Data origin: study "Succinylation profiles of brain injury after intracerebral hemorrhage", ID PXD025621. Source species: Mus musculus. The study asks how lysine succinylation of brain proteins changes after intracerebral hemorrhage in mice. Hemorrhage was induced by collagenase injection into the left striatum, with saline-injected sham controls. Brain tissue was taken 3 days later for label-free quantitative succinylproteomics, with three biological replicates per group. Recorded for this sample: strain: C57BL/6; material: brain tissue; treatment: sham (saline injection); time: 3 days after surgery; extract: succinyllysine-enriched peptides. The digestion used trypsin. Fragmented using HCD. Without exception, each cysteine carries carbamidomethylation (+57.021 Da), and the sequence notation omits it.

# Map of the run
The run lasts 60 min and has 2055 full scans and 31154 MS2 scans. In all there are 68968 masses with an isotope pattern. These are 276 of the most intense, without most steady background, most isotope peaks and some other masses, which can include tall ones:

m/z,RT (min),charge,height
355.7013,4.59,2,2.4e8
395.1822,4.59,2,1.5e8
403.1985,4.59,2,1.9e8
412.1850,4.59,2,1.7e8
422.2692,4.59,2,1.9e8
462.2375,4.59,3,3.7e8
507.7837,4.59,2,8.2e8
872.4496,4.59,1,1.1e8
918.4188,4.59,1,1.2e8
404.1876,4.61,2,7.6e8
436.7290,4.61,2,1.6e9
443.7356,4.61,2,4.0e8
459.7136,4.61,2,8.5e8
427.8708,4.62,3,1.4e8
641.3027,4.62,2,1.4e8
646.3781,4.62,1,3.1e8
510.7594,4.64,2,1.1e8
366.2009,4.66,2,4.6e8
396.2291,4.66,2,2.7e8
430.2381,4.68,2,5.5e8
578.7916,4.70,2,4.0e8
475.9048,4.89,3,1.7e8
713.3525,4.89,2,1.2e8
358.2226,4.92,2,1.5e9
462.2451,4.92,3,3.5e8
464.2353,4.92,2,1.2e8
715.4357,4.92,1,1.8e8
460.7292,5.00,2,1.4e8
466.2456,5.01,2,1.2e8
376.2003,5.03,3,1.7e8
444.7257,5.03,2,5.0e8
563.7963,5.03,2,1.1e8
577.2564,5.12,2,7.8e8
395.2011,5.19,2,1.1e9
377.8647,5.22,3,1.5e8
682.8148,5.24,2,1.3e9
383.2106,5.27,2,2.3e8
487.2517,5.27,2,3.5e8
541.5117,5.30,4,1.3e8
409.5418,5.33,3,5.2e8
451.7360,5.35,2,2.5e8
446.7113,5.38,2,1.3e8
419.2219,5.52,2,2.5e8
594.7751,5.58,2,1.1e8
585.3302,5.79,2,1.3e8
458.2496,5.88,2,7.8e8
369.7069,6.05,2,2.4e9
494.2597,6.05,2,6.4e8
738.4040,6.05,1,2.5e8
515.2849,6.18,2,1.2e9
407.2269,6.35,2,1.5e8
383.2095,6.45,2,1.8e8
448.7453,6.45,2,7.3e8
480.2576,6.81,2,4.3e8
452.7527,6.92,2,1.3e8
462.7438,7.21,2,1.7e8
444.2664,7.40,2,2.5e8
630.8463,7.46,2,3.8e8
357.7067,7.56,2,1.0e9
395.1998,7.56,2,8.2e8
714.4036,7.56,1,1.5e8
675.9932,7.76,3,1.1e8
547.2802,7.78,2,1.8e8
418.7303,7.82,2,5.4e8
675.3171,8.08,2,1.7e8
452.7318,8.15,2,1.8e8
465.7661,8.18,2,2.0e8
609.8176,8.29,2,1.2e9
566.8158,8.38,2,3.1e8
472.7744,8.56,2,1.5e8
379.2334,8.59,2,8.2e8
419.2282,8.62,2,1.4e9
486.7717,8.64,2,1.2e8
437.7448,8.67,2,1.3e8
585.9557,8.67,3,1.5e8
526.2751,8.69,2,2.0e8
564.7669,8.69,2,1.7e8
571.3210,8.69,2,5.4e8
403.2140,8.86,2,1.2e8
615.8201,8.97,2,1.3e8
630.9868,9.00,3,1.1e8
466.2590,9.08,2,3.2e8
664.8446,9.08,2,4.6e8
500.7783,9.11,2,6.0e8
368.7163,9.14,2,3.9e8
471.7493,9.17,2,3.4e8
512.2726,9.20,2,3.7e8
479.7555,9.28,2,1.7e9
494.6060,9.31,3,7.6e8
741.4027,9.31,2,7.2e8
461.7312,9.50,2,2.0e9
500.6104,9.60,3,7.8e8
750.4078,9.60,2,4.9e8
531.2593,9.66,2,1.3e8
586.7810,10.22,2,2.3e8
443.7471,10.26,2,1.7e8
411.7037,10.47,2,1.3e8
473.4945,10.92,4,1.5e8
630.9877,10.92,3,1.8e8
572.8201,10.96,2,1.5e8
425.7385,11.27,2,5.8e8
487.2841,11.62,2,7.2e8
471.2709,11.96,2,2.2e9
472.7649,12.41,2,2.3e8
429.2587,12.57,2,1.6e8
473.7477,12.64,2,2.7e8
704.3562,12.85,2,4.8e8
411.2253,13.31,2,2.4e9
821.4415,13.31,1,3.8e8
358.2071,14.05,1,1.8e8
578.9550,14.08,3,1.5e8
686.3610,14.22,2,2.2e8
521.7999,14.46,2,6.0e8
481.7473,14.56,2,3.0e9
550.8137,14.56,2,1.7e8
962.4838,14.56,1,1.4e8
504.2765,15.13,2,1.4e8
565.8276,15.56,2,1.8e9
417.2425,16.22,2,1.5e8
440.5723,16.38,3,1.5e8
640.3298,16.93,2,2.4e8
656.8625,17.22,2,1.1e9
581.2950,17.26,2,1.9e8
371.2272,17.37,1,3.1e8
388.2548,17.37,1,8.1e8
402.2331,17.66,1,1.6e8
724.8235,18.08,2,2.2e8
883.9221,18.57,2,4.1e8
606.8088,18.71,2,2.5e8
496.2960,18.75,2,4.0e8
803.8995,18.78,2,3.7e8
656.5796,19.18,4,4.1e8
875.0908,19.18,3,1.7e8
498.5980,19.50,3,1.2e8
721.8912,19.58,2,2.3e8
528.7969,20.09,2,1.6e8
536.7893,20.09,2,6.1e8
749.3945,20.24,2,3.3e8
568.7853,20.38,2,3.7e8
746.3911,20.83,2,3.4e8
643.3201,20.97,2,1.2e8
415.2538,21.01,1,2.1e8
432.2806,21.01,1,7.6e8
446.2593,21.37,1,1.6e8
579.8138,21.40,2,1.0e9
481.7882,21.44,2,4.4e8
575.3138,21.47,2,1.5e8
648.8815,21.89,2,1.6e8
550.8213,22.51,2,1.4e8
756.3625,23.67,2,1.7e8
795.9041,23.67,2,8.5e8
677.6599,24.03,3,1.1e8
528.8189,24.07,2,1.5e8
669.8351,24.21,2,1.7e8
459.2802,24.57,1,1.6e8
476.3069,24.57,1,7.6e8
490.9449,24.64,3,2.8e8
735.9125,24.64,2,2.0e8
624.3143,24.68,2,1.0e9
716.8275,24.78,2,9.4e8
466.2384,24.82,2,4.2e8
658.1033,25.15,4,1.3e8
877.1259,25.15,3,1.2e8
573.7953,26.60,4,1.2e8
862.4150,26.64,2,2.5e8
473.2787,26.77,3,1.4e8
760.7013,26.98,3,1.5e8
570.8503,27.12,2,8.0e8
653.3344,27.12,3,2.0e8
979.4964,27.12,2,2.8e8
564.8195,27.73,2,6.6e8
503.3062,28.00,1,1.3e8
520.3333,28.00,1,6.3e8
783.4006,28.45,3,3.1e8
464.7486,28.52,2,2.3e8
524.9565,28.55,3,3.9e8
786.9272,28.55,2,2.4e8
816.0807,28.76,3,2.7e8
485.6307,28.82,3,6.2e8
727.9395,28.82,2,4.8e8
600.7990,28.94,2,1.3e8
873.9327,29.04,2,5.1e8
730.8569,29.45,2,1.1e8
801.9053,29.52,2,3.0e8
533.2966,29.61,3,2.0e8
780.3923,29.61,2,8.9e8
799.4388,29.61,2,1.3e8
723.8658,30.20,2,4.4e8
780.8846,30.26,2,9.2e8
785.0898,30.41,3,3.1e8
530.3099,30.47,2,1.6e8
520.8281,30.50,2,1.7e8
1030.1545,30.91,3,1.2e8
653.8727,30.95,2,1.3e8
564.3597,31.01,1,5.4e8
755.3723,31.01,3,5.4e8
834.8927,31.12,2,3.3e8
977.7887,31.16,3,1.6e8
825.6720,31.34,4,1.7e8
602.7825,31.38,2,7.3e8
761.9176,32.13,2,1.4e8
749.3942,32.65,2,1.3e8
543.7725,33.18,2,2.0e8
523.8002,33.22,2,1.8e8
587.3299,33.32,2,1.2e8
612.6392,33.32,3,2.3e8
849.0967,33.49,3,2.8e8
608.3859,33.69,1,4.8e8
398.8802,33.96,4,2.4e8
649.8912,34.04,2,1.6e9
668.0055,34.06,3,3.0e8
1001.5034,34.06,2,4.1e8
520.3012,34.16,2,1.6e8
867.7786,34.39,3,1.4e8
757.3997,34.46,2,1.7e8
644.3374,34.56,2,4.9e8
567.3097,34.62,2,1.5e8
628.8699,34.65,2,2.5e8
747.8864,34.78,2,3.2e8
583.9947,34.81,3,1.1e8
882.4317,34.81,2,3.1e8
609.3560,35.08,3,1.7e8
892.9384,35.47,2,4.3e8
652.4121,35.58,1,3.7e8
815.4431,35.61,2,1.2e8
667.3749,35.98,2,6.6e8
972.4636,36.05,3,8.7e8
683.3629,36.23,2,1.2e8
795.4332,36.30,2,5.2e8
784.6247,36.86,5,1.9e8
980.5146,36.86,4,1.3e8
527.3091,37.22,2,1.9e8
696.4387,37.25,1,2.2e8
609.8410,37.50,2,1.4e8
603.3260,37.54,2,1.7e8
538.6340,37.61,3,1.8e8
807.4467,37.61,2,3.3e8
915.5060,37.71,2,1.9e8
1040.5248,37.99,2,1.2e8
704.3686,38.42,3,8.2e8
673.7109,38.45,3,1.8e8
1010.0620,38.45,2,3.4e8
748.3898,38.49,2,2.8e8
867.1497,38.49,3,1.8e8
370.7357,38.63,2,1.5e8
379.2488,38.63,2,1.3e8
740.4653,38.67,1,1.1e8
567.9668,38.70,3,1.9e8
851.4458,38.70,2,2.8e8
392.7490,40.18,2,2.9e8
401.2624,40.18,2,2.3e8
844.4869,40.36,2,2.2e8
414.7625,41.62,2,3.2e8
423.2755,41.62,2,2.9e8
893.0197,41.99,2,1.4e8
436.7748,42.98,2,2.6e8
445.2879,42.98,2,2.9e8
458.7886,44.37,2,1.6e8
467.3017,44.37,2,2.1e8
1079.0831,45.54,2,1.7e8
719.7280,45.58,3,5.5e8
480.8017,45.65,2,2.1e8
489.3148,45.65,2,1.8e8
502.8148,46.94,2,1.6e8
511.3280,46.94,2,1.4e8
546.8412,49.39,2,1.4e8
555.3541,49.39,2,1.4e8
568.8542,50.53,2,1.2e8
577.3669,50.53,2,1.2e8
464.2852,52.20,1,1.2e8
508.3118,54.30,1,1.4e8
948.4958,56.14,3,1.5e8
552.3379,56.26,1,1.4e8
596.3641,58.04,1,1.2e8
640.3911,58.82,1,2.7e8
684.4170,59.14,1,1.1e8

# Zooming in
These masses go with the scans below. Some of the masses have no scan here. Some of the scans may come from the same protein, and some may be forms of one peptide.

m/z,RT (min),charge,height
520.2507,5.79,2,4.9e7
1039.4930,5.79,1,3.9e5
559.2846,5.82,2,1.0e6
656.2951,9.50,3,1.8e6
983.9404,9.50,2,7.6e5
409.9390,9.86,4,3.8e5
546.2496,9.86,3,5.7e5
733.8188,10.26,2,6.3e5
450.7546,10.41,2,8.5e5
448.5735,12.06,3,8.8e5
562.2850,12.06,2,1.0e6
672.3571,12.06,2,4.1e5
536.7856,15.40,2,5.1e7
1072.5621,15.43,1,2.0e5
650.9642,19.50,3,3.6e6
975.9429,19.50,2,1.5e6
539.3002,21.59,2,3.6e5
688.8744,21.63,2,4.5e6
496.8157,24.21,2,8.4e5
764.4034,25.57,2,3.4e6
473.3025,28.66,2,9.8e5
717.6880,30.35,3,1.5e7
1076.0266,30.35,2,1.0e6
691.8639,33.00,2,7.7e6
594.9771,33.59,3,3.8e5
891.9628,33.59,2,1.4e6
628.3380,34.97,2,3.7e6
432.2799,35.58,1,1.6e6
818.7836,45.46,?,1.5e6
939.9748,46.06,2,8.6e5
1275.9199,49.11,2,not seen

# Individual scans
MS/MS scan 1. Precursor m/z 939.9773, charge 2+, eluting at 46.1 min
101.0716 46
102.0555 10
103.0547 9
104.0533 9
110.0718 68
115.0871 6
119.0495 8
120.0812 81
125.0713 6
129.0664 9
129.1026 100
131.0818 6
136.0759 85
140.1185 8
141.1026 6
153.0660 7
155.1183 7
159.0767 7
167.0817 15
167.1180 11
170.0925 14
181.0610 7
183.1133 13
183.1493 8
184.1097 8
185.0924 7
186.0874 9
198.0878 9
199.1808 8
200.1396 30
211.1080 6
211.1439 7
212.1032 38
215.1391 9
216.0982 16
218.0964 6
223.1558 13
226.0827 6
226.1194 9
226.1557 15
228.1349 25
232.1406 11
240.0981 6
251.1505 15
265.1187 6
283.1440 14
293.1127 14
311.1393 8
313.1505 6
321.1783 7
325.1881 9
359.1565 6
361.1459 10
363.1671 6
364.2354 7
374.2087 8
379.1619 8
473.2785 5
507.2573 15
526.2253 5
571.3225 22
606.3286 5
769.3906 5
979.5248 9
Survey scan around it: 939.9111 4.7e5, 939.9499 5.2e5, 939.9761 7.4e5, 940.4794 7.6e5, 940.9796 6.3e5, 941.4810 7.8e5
Peak identities: y3 +SSK (321.18), y4 +W (507.26), y5 +V (606.33), y6 +Y (769.39), y8 +PI (979.52), b3 +YSQ (379.16), b4 +F (526.23), y1-18 (129.10), b3-18 (361.15), SQF internal (363.17), PIY internal (374.21), PIYV internal (473.28), immonium Q (101.07), immonium F (120.08), immonium Y (136.08)
Candidates, best first:
1) YSQFINFPIYVWSSK (near certain, 99%)
From: Endoplasmin (Hsp90b1, P08113)

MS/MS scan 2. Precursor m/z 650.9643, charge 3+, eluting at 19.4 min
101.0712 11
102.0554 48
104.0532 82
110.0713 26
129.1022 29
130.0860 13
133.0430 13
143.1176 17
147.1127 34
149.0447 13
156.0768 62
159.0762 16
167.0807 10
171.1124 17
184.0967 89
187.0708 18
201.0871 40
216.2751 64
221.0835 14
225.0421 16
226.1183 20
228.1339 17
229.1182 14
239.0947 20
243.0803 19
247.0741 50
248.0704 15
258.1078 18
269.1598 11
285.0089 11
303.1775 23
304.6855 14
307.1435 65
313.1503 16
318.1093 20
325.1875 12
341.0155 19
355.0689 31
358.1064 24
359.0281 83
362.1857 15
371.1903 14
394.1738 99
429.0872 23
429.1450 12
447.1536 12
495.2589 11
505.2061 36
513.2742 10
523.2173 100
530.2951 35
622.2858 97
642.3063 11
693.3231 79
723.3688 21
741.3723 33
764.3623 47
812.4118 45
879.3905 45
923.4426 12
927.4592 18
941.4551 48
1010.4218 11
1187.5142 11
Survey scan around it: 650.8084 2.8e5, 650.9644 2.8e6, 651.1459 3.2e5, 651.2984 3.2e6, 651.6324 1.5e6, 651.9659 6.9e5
Peak identities: y1 +K (147.11), y2 +C (307.14), y3 +S (394.17), y4 +E (523.22), y5 +V (622.29), y6 +A (693.32), y7 +A (764.36), y8 +D (879.39), y9 +M (1010.42), b3 +VPQ (325.19), b5 +ST (513.27), b6 +K(succ) (741.37), b6^2 (371.19), b7 +A (812.41), b8 +E (941.46), b10 +MD (1187.51), y1-18 (129.10), y1-17 (130.09), y4-18 (505.21), b5-18 (495.26), b6-18 (723.37), b6-18^2 (362.19), b8-18 (923.44), AV-28 internal (143.12), DA-28 internal (159.08), AV internal (171.11), DA internal (187.07), AE internal (201.09), PQ internal (226.12), VE internal (229.12), MD internal (247.07), SC internal (248.07), DAA internal (258.11), PQS internal (313.15), MDA internal (318.11), AEMD internal (447.15), PQSTK(succ) internal (642.31), immonium Q (101.07), immonium E (102.06), immonium M (104.05), immonium C(cam) (133.04)
Candidates, best first:
1) VPQSTK(succ)AEMDAAVESCK (near certain, 98%)
From: Methylmalonate-semialdehyde/malonate-semialdehyde dehydrogenase [acylating], mitochondrial (Aldh6a1, Q9EQ20)

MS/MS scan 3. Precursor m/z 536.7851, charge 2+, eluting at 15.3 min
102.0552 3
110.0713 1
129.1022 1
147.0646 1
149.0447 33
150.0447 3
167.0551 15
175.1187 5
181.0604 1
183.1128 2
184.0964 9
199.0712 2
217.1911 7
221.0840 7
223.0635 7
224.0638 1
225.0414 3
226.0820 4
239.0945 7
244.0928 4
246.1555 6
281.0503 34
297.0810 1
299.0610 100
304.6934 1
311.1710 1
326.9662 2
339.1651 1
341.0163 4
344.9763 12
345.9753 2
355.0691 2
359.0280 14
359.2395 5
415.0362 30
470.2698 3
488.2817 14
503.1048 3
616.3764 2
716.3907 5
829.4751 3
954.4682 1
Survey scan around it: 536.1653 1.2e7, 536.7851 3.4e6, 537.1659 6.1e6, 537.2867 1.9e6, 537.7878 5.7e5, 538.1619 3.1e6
Peak identities: y1 +R (175.12), y2 +A (246.16), y3 +I (359.24), y4 +E (488.28), y5 +K(succ) (716.39), y6 +L (829.48), b2 +EN (244.09), y4-18 (470.27), b2-18 (226.08), b3-18 (339.17), a1 (102.06)
Candidates, best first:
1) ENLK(succ)EIAR (very likely, 90%)
From: Methylmalonate-semialdehyde/malonate-semialdehyde dehydrogenase [acylating], mitochondrial (Aldh6a1, Q9EQ20)

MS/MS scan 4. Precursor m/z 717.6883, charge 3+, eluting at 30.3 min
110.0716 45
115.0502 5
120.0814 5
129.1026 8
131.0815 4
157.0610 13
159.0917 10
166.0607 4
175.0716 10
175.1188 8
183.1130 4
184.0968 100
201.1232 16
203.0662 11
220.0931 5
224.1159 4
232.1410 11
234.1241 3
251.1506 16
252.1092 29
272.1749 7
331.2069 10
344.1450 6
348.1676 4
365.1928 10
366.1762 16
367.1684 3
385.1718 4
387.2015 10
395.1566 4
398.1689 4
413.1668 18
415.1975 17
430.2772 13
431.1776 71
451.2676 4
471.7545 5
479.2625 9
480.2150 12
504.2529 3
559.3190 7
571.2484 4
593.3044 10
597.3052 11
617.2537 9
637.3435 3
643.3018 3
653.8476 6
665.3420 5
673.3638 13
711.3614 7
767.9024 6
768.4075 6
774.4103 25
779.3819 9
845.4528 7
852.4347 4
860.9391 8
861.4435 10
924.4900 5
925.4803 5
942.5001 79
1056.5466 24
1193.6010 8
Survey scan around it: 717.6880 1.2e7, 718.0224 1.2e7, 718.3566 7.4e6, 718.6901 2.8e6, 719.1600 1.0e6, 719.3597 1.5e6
Peak identities: y1 +R (175.12), y2 +G (232.14), y3 +V (331.21), y4 +V (430.28), y5 +E (559.32), y6 +N (673.36), y7 +T (774.41), y8 +A (845.45), y9 +P (942.50), y9^2 (471.75), y10 +N (1056.55), y11 +H (1193.60), y11^2 (597.31), y12^2 +I (653.85), y13^2 +D (711.36), y14^2 +I (767.90), y15^2 +W (860.94), b2 +SD (203.07), b3 +K(succ) (431.18), b4 +W (617.25), y9-18 (924.49), y9-17 (925.48), y15-17^2 (852.43), b3-18 (413.17), a2 (175.07), HN-28 internal (224.12), IH internal (251.15), HN internal (252.11), DK(succ) internal (344.15), IHN internal (365.19), DIH internal (366.18), K(succ)W-28 internal (387.20), K(succ)W internal (415.20), IDIH internal (479.26), immonium H (110.07), immonium W (159.09), y14^2 iso1 (768.41), y15^2 iso1 (861.44)
Candidates, best first:
1) SDK(succ)WIDIHNPATNEVVGR (near certain, 99%)
From: Methylmalonate-semialdehyde/malonate-semialdehyde dehydrogenase [acylating], mitochondrial (Aldh6a1, Q9EQ20)

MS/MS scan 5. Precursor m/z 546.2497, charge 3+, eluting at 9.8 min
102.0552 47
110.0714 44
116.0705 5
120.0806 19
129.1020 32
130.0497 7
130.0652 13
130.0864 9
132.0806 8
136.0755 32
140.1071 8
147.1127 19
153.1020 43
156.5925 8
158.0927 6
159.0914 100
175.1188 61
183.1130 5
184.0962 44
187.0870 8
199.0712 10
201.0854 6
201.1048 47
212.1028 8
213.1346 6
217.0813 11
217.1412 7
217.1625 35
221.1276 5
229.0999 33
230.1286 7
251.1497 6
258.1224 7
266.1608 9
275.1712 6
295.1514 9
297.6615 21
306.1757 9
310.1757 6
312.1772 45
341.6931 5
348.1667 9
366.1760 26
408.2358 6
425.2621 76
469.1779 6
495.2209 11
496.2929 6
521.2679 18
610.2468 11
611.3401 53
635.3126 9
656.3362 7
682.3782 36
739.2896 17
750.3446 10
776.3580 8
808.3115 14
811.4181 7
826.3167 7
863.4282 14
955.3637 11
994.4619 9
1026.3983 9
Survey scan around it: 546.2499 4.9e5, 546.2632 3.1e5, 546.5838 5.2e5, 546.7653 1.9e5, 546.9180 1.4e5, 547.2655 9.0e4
Peak identities: y1 +R (175.12), y2 +H (312.18), y2^2 (156.59), y3 +L (425.26), y3^2 (213.13), y4 +W (611.34), y4^2 (306.18), y5 +A (682.38), y5^2 (341.69), y6 +E (811.42), b2 +K(succ)H (366.18), b3 +E (495.22), b4 +D (610.25), b5 +E (739.29), b6 +S (826.32), b7 +E (955.36), b8 +A (1026.40), y1-17 (158.09), y2-17 (295.15), y3-17 (408.24), y4-17^2 (297.66), b2-18 (348.17), b6-18 (808.31), b7-18^2 (469.18), ES-18 internal (199.07), EA internal (201.09), ES internal (217.08), AW-28 internal (230.13), LH internal (251.15), AW internal (258.12), immonium E (102.06), immonium H (110.07), immonium W (159.09)
Candidates, best first:
1) K(succ)HEDESEAWLHR (near certain, 99%)
From: A-type potassium channel modulatory protein DPP6 (Dpp6, Q9Z218)

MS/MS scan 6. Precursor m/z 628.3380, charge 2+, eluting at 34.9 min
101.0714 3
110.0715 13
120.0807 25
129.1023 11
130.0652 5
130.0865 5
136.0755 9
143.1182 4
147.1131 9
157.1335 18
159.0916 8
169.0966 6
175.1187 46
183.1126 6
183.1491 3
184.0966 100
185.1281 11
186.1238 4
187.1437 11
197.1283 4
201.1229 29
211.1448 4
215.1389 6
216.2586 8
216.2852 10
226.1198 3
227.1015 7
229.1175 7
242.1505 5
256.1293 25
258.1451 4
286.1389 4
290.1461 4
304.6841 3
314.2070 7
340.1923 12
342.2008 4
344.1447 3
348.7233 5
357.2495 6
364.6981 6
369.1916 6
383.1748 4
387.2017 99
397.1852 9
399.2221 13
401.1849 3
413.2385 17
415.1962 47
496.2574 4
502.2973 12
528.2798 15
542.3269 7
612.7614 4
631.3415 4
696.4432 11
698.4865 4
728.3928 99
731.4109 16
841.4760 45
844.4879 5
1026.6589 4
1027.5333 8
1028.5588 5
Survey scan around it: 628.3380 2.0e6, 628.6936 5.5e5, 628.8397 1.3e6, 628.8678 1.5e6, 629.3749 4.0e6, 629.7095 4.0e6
Peak identities: y1 +R (175.12), y2 +D (290.15), y4 +LV (502.30), y5 +E (631.34), y6 +P (728.39), y6^2 (364.70), y7 +L (841.48), b2 +K(succ)W (415.20), b3 +L (528.28), b2-18 (397.19), a1 (201.12), a2 (387.20), LP-28 internal (183.15), LP internal (211.14), PE internal (227.10), ELV internal (342.20), immonium W (159.09)
Candidates, best first:
1) K(succ)WLPELVDR (near certain, 99%)
From: Methylmalonate-semialdehyde/malonate-semialdehyde dehydrogenase [acylating], mitochondrial (Aldh6a1, Q9EQ20)

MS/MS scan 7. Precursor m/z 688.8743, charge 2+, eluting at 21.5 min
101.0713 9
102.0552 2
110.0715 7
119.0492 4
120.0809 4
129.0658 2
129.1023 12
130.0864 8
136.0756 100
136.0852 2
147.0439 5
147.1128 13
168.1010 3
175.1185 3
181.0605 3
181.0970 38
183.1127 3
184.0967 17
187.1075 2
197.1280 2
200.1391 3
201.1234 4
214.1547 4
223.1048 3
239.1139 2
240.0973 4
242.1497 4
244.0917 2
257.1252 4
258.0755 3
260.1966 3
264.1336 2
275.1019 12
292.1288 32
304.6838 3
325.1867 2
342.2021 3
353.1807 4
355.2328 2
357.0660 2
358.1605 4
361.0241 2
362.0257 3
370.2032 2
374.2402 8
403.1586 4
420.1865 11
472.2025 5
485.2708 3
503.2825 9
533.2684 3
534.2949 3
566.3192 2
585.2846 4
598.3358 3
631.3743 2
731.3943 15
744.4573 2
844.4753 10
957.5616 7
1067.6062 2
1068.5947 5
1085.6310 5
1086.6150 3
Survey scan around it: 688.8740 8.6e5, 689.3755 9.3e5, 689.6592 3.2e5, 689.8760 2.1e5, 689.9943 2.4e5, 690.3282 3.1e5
Peak identities: y1 +K (147.11), y2 +L (260.20), y3 +N (374.24), y4 +E (503.28), y5 +K(succ) (731.39), y6 +I (844.48), y7 +L (957.56), b2 +YQ (292.13), b3 +Q (420.19), b4 +L (533.27), y1-18 (129.10), y1-17 (130.09), y4-18 (485.27), y8-18 (1067.61), y8-17 (1068.59), y9-18^2 (598.34), b2-17 (275.10), b3-17 (403.16), a2 (264.13), QL-28 internal (214.15), QL internal (242.15), EN internal (244.09), QQ internal (257.13), IK(succ) internal (342.20), QLI internal (355.23), K(succ)E internal (358.16), K(succ)EN internal (472.20), IK(succ)EN internal (585.28), immonium Q (101.07), immonium E (102.06), immonium Y (136.08)
Candidates, best first:
1) YQQLIK(succ)ENLK (near certain, 99%)
From: Methylmalonate-semialdehyde/malonate-semialdehyde dehydrogenase [acylating], mitochondrial (Aldh6a1, Q9EQ20)

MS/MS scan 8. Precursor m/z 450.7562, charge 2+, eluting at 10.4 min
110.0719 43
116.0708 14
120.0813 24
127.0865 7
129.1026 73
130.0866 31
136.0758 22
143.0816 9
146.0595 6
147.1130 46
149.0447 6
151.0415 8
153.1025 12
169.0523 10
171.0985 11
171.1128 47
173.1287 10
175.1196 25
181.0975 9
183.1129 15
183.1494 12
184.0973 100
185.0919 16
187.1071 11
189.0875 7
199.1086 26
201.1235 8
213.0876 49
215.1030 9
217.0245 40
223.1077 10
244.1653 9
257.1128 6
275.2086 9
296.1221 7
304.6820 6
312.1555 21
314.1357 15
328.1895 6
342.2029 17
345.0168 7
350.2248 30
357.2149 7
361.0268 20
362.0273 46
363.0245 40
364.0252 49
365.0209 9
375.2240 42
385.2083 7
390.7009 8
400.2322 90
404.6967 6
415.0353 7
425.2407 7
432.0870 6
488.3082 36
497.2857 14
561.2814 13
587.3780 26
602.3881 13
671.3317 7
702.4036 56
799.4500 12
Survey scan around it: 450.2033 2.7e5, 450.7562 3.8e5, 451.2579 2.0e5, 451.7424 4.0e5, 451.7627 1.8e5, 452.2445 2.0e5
Peak identities: y1 +K (147.11), y2 +K(succ) (375.22), y3 +L (488.31), y4 +V (587.38), y5 +D (702.40), y6 +P (799.45), y6^2 (400.23), b2 +TP (199.11), b3 +D (314.14), y1-18 (129.10), y1-17 (130.09), y2-18 (357.21), b2-18 (181.10), b3-18 (296.12), a2 (171.11), PDV internal (312.16), DVL internal (328.19), PDVL internal (425.24)
Candidates, best first:
1) TPDVLK(succ)K (near certain, 99%)
From: Stress-induced-phosphoprotein 1 (Stip1, Q60864)

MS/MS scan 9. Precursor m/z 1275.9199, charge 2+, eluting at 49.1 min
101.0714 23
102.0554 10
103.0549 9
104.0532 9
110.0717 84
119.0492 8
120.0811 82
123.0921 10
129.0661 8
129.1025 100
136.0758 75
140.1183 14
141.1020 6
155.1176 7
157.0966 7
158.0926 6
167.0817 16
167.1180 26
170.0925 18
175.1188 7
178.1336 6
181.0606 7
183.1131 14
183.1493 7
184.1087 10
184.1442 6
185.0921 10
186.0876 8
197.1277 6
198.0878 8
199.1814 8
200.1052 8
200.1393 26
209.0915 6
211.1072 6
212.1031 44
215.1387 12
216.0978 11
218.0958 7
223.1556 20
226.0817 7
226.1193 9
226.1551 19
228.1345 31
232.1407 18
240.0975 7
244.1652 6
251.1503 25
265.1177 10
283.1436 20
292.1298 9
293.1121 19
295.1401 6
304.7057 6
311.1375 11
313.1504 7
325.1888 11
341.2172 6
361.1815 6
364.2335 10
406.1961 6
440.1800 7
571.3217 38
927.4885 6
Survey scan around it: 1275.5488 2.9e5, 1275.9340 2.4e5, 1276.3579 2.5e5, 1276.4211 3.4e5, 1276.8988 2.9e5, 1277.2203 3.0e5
Peak identities: nothing assigned
Candidates, best first: not identified

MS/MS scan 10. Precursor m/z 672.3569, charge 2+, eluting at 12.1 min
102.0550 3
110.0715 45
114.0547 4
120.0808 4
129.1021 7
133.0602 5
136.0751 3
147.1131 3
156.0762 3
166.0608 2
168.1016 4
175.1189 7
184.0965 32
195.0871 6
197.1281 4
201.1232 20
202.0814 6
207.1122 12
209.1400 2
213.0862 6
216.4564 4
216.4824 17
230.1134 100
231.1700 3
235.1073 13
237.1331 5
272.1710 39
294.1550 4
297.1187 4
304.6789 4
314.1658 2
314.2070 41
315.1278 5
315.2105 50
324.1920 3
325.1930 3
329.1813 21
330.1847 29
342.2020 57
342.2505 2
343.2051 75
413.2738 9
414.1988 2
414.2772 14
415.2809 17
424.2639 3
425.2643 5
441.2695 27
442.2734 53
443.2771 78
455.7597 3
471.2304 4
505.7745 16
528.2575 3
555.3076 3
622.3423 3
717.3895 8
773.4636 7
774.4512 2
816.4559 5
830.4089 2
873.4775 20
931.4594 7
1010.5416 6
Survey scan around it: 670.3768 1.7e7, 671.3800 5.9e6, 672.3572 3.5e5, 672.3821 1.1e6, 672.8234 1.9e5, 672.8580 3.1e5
Peak identities: y1 +R (175.12), y5 (717.39), y6 +V (816.46), y7 +G (873.48), y8 +H (1010.54), y8^2 (505.77), y9^2 +V (555.31), b2 +SF (235.11), b4 +VH (471.23), b5 +G (528.26), b6^2 +V (314.17), a2 (207.11), immonium H (110.07), immonium F (120.08)
Candidates, best first:
1) SFVHGVTVK(succ)NR (near certain, 99%)
From: Gamma-aminobutyric acid receptor subunit beta-1 (Gabrb1, P50571) (or a close relative)

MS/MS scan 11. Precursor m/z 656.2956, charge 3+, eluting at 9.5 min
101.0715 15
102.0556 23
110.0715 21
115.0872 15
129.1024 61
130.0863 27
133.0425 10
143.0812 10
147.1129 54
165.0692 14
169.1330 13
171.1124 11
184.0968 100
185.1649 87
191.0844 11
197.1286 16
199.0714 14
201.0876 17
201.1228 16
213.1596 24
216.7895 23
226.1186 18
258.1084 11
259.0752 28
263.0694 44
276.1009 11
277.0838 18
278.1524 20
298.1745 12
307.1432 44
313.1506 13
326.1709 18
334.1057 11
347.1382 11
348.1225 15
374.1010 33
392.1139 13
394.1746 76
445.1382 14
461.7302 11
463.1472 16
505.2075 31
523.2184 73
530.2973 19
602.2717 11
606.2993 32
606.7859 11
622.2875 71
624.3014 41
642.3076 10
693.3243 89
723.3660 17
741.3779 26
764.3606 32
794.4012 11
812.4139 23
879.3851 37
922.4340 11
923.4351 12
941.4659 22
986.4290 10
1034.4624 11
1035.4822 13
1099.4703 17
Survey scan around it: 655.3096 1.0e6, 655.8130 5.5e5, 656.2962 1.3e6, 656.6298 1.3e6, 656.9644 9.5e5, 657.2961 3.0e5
Relative to scan 2, the neutral mass is about 15.99 Da heavier. The peaks in common include scan 2's y1, y2, y3, y4, y5, y6, y7 and y8.
Peak identities: y1 +K (147.11), y2 +C (307.14), y3 +S (394.17), y4 +E (523.22), y5 +V (622.29), y6 +A (693.32), y7 +A (764.36), y8 +D (879.39), b2 +VP (197.13), b6 (741.38), b7 +A (812.41), b8 +E (941.47), y1-18 (129.10), y1-17 (130.09), y4-18 (505.21), b6-18 (723.37), b7-18 (794.40), a2 (169.13), AA-28 internal (115.09), AA internal (143.08), AV internal (171.11), AE internal (201.09), PQ internal (226.12), DAA internal (258.11), EM(ox)-18 internal (259.08), M(ox)D internal (263.07), EM(ox) internal (277.08), PQS internal (313.15), M(ox)DA internal (334.11), AEM(ox) internal (348.12), EM(ox)D-18 internal (374.10), EM(ox)D internal (392.11), AEM(ox)D internal (463.15), PQSTK(succ) internal (642.31), immonium Q (101.07), immonium E (102.06), immonium C(cam) (133.04)
Candidates, best first:
1) VPQSTK(succ)AEM(ox)DAAVESCK (near certain, 99%)
From: Methylmalonate-semialdehyde/malonate-semialdehyde dehydrogenase [acylating], mitochondrial (Aldh6a1, Q9EQ20)

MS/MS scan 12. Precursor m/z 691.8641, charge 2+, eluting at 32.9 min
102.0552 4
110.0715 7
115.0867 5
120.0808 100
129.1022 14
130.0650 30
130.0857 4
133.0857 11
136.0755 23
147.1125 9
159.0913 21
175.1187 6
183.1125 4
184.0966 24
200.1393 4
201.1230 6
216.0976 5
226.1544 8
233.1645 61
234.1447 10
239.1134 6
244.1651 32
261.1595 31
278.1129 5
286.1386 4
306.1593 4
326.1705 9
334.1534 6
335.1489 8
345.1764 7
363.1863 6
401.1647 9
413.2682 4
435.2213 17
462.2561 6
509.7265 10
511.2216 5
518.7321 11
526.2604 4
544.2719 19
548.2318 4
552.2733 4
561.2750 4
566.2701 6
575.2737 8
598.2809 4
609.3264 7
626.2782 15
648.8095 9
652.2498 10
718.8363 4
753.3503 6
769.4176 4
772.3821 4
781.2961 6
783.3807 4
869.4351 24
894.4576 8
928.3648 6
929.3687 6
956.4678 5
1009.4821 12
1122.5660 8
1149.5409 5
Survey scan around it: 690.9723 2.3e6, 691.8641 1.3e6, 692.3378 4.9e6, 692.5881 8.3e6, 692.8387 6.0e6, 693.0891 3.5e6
Peak identities: y1 +K (147.11), y2 +S (234.14), y3 +E (363.19), y4 +V (462.26), y5 +F (609.33), y7 +GK(succ) (894.46), y8 +D (1009.48), y9 +I (1122.57), b2 +LF (261.16), y1-18 (129.10), y1-17 (130.09), y3-18 (345.18), a2 (233.16), IDG internal (286.14), DGK(succ) internal (401.16), DGK(succ)F internal (548.23), immonium E (102.06), immonium F (120.08)
Candidates, best first:
1) LFIDGK(succ)FVESK (near certain, 99%)
From: Methylmalonate-semialdehyde/malonate-semialdehyde dehydrogenase [acylating], mitochondrial (Aldh6a1, Q9EQ20)
Looks chimeric with: THNSALEYNIFEGMECR, charge 3, m/z 690.97; its peaks: y1 (175.12), b2 (239.11), y2 (335.15), b5 (511.22), y5 (652.25), b7 (753.35), y6 (781.30), y7 (928.36)

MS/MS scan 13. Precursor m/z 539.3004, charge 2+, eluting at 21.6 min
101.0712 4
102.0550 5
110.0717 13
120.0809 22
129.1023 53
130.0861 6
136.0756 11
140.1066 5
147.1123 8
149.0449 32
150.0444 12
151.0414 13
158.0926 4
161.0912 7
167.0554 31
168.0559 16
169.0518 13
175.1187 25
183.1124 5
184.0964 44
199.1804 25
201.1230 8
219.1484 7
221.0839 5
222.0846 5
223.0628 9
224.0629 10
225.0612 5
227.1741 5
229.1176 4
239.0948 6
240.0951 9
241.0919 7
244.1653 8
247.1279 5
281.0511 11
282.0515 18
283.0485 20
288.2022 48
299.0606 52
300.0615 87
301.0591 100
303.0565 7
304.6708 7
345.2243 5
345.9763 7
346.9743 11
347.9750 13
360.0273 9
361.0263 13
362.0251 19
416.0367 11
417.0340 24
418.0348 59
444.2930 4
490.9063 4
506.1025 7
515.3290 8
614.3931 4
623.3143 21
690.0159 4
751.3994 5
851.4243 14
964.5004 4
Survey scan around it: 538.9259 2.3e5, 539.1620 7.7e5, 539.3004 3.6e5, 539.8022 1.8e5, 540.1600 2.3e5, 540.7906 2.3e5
Peak identities: y1 +R (175.12), y2 +I (288.20), y5 +GYD (623.31), y6 +K(succ) (851.42), y7 +L (964.50), b2 +LL (227.17), y1-17 (158.09), a2 (199.18), immonium Y (136.08)
Candidates, best first:
1) LLK(succ)GYDIR (near certain, 99%)
From: Gamma-aminobutyric acid receptor subunit beta-1 (Gabrb1, P50571) (or a close relative)

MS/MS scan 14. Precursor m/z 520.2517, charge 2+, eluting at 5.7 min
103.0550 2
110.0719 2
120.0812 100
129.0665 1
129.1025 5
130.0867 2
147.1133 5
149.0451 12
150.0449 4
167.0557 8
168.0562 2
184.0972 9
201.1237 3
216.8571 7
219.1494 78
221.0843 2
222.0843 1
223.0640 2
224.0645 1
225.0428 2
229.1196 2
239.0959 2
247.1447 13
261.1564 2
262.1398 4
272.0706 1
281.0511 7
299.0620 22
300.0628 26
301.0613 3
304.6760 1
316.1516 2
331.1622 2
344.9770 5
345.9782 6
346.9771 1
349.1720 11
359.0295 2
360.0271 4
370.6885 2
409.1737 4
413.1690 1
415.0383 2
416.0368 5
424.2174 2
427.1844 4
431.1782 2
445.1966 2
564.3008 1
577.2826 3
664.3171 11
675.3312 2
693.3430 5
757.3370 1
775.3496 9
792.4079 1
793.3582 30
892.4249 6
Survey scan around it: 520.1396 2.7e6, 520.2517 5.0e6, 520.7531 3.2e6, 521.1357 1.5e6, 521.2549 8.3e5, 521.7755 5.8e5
Peak identities: y1 +K (147.11), y2 +D (262.14), y3 +S (349.17), y4 +K(succ) (577.28), y5 +S (664.32), y6 +E (793.36), y7 +V (892.42), b2 +FV (247.14), y1-18 (129.10), y1-17 (130.09), y3-18 (331.16), y6-18 (775.35), a2 (219.15), VE-28 internal (201.12), VE internal (229.12), SK(succ) internal (316.15), K(succ)SD-18 internal (413.17), ESK(succ)-18 internal (427.18), K(succ)SD internal (431.18), ESK(succ) internal (445.20), immonium F (120.08)
Candidates, best first:
1) FVESK(succ)SDK (near certain, 99%)
From: Methylmalonate-semialdehyde/malonate-semialdehyde dehydrogenase [acylating], mitochondrial (Aldh6a1, Q9EQ20)

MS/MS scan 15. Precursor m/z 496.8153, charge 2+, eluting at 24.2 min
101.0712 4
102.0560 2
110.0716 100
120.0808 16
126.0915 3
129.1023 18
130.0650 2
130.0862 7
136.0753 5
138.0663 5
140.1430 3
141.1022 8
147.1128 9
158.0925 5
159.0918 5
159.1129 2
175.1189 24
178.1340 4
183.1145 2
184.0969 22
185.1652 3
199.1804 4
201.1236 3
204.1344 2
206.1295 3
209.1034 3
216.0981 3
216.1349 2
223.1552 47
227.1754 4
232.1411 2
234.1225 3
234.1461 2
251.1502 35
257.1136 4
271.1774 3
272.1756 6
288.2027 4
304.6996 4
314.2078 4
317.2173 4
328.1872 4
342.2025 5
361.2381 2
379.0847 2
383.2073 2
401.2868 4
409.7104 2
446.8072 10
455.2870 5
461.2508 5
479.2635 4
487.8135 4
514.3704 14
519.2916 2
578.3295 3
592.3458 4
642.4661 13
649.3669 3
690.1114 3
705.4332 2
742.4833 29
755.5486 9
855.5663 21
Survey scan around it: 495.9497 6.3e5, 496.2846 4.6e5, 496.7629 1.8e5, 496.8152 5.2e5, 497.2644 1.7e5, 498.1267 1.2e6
Peak identities: y1 +R (175.12), y2 +L (288.20), y3 +L (401.29), y4 +L (514.37), y5 +K(succ) (742.48), y6 +L (855.57), b2 +HL (251.15), b3 +K(succ) (479.26), b4 +L (592.35), b5 +L (705.43), y1-17 (158.09), y2-17 (271.18), b3-18 (461.25), a2 (223.16), precursor-18^2 (487.81), LL-28 internal (199.18), LL internal (227.18), LK(succ)-28 internal (314.21), LK(succ) internal (342.20), LK(succ)L internal (455.29), immonium H (110.07)
Candidates, best first:
1) HLK(succ)LLLR (near certain, 98%)
From: NLR family member X1 (Nlrx1, Q3TL44) (or a close relative)

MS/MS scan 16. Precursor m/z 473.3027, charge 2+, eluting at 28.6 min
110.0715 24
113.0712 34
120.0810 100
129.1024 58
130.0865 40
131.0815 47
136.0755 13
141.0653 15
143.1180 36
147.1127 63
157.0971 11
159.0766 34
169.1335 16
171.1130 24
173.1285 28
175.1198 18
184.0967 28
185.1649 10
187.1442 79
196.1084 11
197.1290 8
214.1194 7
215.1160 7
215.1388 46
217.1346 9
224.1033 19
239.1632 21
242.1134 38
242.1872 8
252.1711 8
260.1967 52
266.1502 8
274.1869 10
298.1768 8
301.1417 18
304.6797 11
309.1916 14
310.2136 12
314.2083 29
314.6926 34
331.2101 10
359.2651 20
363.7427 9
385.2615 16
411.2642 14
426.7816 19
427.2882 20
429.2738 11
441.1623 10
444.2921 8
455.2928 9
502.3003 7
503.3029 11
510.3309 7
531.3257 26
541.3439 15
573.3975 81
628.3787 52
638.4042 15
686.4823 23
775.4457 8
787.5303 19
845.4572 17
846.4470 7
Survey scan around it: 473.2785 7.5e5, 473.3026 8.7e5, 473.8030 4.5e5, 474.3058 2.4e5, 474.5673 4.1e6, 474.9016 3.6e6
Peak identities: y1 +K (147.11), y2 +L (260.20), y3 +V (359.27), y5 +TL (573.40), y6 +I (686.48), y7 +T (787.53), b2 +GT (159.08), y1-18 (129.10), y1-17 (130.09), y2-18 (242.19), y7-18^2 (385.26), b2-18 (141.07), b3-18 (242.11), a2 (131.08), TLV internal (314.21), TITL internal (429.27)
Candidates, best first:
1) GTTITLVLK (very likely, 95%)
From: Endoplasmin (Hsp90b1, P08113)

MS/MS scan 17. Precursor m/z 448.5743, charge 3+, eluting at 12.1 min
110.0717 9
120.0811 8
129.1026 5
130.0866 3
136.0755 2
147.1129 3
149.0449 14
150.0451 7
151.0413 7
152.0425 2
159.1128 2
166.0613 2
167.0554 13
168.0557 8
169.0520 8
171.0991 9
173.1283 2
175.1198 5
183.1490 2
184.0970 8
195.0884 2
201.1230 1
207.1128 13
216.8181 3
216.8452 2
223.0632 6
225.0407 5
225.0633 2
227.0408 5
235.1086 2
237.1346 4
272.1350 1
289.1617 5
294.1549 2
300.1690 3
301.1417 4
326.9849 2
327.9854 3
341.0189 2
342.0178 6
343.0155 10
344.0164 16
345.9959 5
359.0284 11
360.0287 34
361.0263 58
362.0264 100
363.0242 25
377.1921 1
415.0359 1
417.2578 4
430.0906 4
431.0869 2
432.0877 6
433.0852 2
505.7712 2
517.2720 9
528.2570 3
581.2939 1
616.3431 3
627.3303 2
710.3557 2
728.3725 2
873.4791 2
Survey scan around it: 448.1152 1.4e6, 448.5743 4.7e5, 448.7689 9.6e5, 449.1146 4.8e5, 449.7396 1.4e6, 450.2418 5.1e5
Same neutral mass as scan 10, at another charge and at about the same time. The peaks in common include that scan's b2, b5, y1, y7 and y8^2.
Peak identities: y1 +R (175.12), y2 +N (289.16), y3 +K(succ) (517.27), y4 +V (616.34), y7 +GVT (873.48), y8^2 +H (505.77), b2 +SF (235.11), b5 +VHG (528.26), b6 +V (627.33), b7 +T (728.37), y2-17 (272.14), b7-18 (710.36), a2 (207.11), immonium H (110.07), immonium F (120.08)
Candidates, best first:
1) SFVHGVTVK(succ)NR (very likely, 90%)
From: Gamma-aminobutyric acid receptor subunit beta-1 (Gabrb1, P50571) (or a close relative)

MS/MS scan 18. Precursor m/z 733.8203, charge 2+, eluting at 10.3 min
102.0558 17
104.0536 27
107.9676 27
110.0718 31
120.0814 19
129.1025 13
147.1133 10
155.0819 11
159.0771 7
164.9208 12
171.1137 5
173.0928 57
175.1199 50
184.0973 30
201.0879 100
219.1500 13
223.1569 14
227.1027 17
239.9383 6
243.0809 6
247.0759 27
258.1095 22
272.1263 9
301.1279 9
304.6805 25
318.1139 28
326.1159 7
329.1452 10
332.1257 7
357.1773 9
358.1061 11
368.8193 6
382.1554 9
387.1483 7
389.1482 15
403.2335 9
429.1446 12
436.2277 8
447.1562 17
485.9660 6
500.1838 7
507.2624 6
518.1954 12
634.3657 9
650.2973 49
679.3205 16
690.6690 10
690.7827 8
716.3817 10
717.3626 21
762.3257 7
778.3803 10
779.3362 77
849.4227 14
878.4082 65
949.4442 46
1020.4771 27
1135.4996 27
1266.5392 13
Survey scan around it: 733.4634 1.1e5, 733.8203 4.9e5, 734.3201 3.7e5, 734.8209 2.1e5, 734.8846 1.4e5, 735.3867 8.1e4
Peak identities: y1 +R (175.12), y2 +K(succ) (403.23), y4 +SC (650.30), y5 +E (779.34), y6 +V (878.41), y7 +A (949.44), y8 +A (1020.48), y9 +D (1135.50), y10 +M (1266.54), b2 +AE (201.09), b3 +M (332.13), b4 +D (447.16), b5 +A (518.20), b4-18 (429.14), b5-18 (500.18), a2 (173.09), AV internal (171.11), MD internal (247.08), DAA internal (258.11), MDA internal (318.11), DAAV internal (357.18), CK(succ) internal (389.15), immonium E (102.06), immonium M (104.05)
Candidates, best first:
1) AEMDAAVESCK(succ)R (very likely, 90%)
From: Methylmalonate-semialdehyde/malonate-semialdehyde dehydrogenase [acylating], mitochondrial (Aldh6a1, Q9EQ20)

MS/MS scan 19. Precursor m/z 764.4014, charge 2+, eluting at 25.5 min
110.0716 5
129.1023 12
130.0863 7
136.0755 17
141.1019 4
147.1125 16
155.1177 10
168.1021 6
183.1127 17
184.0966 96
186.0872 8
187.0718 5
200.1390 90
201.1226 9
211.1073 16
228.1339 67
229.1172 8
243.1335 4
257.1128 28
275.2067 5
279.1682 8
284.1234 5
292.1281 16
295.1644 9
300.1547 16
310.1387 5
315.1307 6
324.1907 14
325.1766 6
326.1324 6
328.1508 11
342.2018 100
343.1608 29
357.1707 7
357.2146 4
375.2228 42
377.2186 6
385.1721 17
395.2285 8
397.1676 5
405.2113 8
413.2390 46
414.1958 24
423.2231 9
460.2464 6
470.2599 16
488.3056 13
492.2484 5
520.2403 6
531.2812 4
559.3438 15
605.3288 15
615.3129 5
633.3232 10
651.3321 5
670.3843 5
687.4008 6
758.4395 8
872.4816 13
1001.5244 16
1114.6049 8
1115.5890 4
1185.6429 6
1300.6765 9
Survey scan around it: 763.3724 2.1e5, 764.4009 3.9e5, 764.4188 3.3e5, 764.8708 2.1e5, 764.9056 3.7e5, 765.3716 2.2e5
Peak identities: y1 +K (147.11), y2 +K(succ) (375.22), y3 +I (488.31), y4 +A (559.34), y5 +Q (687.40), y6 +A (758.44), y7 +N (872.48), y8 +E (1001.52), y9 +L (1114.60), y10 +A (1185.64), y11 +D (1300.68), b2 +NL (228.13), b3 +D (343.16), b4 +A (414.20), y1-18 (129.10), y1-17 (130.09), y2-18 (357.21), b2-17 (211.11), b3-17 (326.13), b4-17 (397.17), a2 (200.14), LDA internal (300.15), ENA internal (315.13), AIK(succ) internal (413.24)
Candidates, best first:
1) NLDALENAQAIK(succ)K (near certain, 99%)
From: NLR family member X1 (Nlrx1, Q3TL44)

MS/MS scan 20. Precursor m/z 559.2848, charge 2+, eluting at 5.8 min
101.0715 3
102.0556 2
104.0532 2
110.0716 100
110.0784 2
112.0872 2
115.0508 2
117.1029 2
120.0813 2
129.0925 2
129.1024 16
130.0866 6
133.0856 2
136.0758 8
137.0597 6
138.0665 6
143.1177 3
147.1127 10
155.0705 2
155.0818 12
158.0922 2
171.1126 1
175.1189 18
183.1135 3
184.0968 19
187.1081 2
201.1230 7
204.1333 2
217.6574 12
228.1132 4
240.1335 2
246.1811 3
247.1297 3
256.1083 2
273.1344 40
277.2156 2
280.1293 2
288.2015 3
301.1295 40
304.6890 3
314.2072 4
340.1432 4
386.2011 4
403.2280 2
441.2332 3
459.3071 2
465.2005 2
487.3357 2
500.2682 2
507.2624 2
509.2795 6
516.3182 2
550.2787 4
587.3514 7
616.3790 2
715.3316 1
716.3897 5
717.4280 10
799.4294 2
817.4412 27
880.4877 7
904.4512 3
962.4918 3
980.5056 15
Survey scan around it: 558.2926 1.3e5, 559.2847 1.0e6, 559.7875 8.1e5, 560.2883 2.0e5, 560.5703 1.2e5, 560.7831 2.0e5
Peak identities: y1 +R (175.12), y2 +K(succ) (403.23), y3 +I (516.32), y4 +A (587.35), y5 +E (716.39), y6 +T (817.44), y7 +Y (980.51), b2 +HY (301.13), y1-17 (158.09), y2-17 (386.20), y6-18 (799.43), y7-18 (962.49), a2 (273.13), precursor-18^2 (550.28), YTEA internal (465.20), immonium E (102.06), immonium H (110.07), immonium R-17 (112.09), immonium Y (136.08)
Candidates, best first:
1) HYTEAIK(succ)R (near certain, 99%)
From: Stress-induced-phosphoprotein 1 (Stip1, Q60864)

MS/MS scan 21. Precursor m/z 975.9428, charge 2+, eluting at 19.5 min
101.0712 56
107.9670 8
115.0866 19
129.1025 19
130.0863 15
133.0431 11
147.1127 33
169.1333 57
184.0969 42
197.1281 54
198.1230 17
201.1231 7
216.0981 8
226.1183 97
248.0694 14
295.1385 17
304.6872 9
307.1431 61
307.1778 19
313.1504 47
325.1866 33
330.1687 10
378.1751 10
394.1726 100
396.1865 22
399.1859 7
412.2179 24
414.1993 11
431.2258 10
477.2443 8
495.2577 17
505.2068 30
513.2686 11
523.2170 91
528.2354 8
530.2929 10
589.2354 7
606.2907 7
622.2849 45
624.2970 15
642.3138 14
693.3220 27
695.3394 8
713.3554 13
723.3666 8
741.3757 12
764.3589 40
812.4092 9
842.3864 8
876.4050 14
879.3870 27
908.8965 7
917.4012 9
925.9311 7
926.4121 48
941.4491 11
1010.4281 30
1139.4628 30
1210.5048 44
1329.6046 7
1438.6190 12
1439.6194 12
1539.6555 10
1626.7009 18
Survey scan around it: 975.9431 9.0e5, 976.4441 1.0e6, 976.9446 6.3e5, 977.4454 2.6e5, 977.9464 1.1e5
The same neutral mass as scan 2, in a different charge state and at about the same time. Recurring here: scan 2's y2, y3, y4, y5, y6, y7, y8 and y9.
Peak identities: y1 +K (147.11), y2 +C (307.14), y3 +S (394.17), y4 +E (523.22), y5 +V (622.28), y6 +A (693.32), y7 +A (764.36), y8 +D (879.39), y9 +M (1010.43), y10 +E (1139.46), y11 +A (1210.50), y12 +K(succ) (1438.62), y13 +T (1539.66), y14 +S (1626.70), y16^2 +PQ (926.41), b2 +VP (197.13), b3 +Q (325.19), b4 +S (412.22), b5 +T (513.27), b6 +K(succ) (741.38), b7 +A (812.41), b8 +E (941.45), b12 (1329.60), y1-18 (129.10), y1-17 (130.09), y4-18 (505.21), y16-18^2 (917.40), b3-18 (307.18), b5-18 (495.26), b6-18 (723.37), b9-17^2 (528.24), a2 (169.13), PQ-28 internal (198.12), QS internal (216.10), PQ internal (226.12), SC internal (248.07), PQS-18 internal (295.14), PQS internal (313.15), PQST internal (414.20), immonium Q (101.07), immonium C(cam) (133.04), y12 iso1 (1439.62)
Candidates, best first:
1) VPQSTK(succ)AEMDAAVESCK (near certain, 99%)
From: Methylmalonate-semialdehyde/malonate-semialdehyde dehydrogenase [acylating], mitochondrial (Aldh6a1, Q9EQ20)

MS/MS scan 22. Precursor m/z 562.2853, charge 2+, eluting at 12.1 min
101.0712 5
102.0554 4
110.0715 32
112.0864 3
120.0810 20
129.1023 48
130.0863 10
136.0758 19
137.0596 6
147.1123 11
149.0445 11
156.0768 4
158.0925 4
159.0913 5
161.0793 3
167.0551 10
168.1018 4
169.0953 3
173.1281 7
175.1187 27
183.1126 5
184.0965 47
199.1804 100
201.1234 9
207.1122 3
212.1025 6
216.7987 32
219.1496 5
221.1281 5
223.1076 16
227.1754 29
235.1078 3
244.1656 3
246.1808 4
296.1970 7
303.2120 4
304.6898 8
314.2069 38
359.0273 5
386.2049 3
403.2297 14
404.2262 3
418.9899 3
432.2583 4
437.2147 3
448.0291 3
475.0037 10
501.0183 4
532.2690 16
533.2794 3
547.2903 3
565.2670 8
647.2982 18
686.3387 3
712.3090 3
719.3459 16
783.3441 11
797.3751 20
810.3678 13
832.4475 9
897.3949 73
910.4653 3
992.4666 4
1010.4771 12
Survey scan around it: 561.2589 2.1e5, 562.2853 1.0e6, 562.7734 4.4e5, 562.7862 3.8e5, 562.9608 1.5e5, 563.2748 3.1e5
Peak identities: y1 +R (175.12), y2 +K(succ) (403.23), y3 +E (532.27), y4 +D (647.30), y5 +Y (810.37), y6 +S (897.39), y7 +L (1010.48), b2 +IL (227.18), b3 +S (314.21), y1-17 (158.09), y2-17 (386.20), y7-18 (992.47), b3-18 (296.20), a2 (199.18), LS-28 internal (173.13), LS-18 internal (183.11), LS internal (201.12), immonium E (102.06), immonium R-17 (112.09), immonium Y (136.08)
Candidates, best first:
1) ILSYDEK(succ)R (near certain, 99%)
From: A-type potassium channel modulatory protein DPP6 (Dpp6, Q9Z218)

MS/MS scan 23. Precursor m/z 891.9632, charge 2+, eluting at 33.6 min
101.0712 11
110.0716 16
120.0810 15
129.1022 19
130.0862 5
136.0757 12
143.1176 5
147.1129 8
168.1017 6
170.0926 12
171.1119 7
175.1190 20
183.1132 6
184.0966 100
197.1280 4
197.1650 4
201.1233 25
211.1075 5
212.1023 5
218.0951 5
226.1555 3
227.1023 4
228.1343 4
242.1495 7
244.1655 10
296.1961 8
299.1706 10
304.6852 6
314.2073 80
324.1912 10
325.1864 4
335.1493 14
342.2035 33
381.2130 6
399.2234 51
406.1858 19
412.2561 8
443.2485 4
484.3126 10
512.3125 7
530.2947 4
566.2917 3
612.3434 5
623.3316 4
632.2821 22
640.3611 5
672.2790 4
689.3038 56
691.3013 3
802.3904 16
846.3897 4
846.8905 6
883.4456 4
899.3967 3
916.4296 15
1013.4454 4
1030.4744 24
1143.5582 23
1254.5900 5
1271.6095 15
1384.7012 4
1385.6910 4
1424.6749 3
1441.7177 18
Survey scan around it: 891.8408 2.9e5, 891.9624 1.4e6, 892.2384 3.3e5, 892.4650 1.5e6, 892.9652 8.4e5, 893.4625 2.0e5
Peak identities: y1 +R (175.12), y2 +C (335.15), y3 +A (406.19), y5 +PE (632.28), y6 +G (689.30), y7 +L (802.39), y8 +N (916.43), y9 +N (1030.47), y10 +L (1143.56), y11 +Q (1271.61), y12 +L (1384.70), y13 +G (1441.72), b2 +K(succ)L (342.20), b3 +G (399.22), b4 +L (512.31), b5 +Q (640.36), y6-17 (672.28), y8-17 (899.40), y9-17 (1013.45), y11-17 (1254.59), b2-18 (324.19), b3-18 (381.21), a1 (201.12), a2 (314.21), a4 (484.31), precursor-17^2 (883.45), LG-28 internal (143.12), LG internal (171.11), PE internal (227.10), LN internal (228.13), LQ internal (242.15), GLQ internal (299.17), LGLQ internal (412.26), immonium Q (101.07)
Candidates, best first:
1) K(succ)LGLQLNNLGPEACR (near certain, 99%)
From: NLR family member X1 (Nlrx1, Q3TL44)

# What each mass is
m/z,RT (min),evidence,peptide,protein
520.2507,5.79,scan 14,FVESK(succ)SDK,Aldh6a1
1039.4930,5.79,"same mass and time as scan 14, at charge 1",FVESK(succ)SDK,Aldh6a1
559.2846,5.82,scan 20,HYTEAIK(succ)R,Stip1
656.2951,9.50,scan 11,VPQSTK(succ)AEM(ox)DAAVESCK,Aldh6a1
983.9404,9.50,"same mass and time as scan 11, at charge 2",VPQSTK(succ)AEM(ox)DAAVESCK,Aldh6a1
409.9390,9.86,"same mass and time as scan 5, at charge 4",K(succ)HEDESEAWLHR,Dpp6
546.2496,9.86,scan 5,K(succ)HEDESEAWLHR,Dpp6
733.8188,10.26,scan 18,AEMDAAVESCK(succ)R,Aldh6a1
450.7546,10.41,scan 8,TPDVLK(succ)K,Stip1
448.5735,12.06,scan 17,SFVHGVTVK(succ)NR,Gabrb1 (or a close relative)
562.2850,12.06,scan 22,ILSYDEK(succ)R,Dpp6
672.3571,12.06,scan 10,SFVHGVTVK(succ)NR,Gabrb1 (or a close relative)
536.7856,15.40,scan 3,ENLK(succ)EIAR,Aldh6a1
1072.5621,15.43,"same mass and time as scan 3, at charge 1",ENLK(succ)EIAR,Aldh6a1
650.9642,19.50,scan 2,VPQSTK(succ)AEMDAAVESCK,Aldh6a1
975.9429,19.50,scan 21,VPQSTK(succ)AEMDAAVESCK,Aldh6a1
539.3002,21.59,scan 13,LLK(succ)GYDIR,Gabrb1 (or a close relative)
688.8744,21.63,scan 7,YQQLIK(succ)ENLK,Aldh6a1
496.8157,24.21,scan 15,HLK(succ)LLLR,Nlrx1 (or a close relative)
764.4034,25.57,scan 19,NLDALENAQAIK(succ)K,Nlrx1
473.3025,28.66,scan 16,GTTITLVLK,Hsp90b1
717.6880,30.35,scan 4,SDK(succ)WIDIHNPATNEVVGR,Aldh6a1
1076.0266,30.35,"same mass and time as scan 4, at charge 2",SDK(succ)WIDIHNPATNEVVGR,Aldh6a1
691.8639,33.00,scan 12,LFIDGK(succ)FVESK,Aldh6a1
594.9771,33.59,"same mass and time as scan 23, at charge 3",K(succ)LGLQLNNLGPEACR,Nlrx1
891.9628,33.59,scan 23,K(succ)LGLQLNNLGPEACR,Nlrx1
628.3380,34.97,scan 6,K(succ)WLPELVDR,Aldh6a1
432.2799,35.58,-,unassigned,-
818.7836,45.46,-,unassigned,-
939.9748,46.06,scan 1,YSQFINFPIYVWSSK,Hsp90b1
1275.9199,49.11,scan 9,unassigned,-

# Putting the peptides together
- Scans 1 and 16: 2 peptides of Endoplasmin (Hsp90b1, P08113). These scans cover residues 244-252 and 271-285 of its 802 residues.
- Scans 2, 3, 4, 6, 7, 11, 12, 14, 18 and 21: 8 peptides of Methylmalonate-semialdehyde/malonate-semialdehyde dehydrogenase [acylating], mitochondrial (Aldh6a1, Q9EQ20). These scans cover residues 42-88, 108-121 and 331-339 of its 535 residues.
- Scans 5 and 22: 2 peptides of A-type potassium channel modulatory protein DPP6 (Dpp6, Q9Z218). These scans cover residues 360-371 and 429-436 of its 804 residues.
- Scans 8 and 20: 2 peptides of Stress-induced-phosphoprotein 1 (Stip1, Q60864). These scans cover residues 332-338 and 382-389 of its 543 residues.
- Scans 10, 13 and 17: 2 peptides of Gamma-aminobutyric acid receptor subunit beta-1 (Gabrb1, P50571). These scans cover residues 44-51 and 129-139 of its 474 residues. Each could also come from a close relative.
- Scans 15, 19 and 23: 3 peptides of NLR family member X1 (Nlrx1, Q3TL44). These scans cover residues 648-660, 754-768 and 932-938 of its 975 residues. 1 of the peptides could also come from a close relative.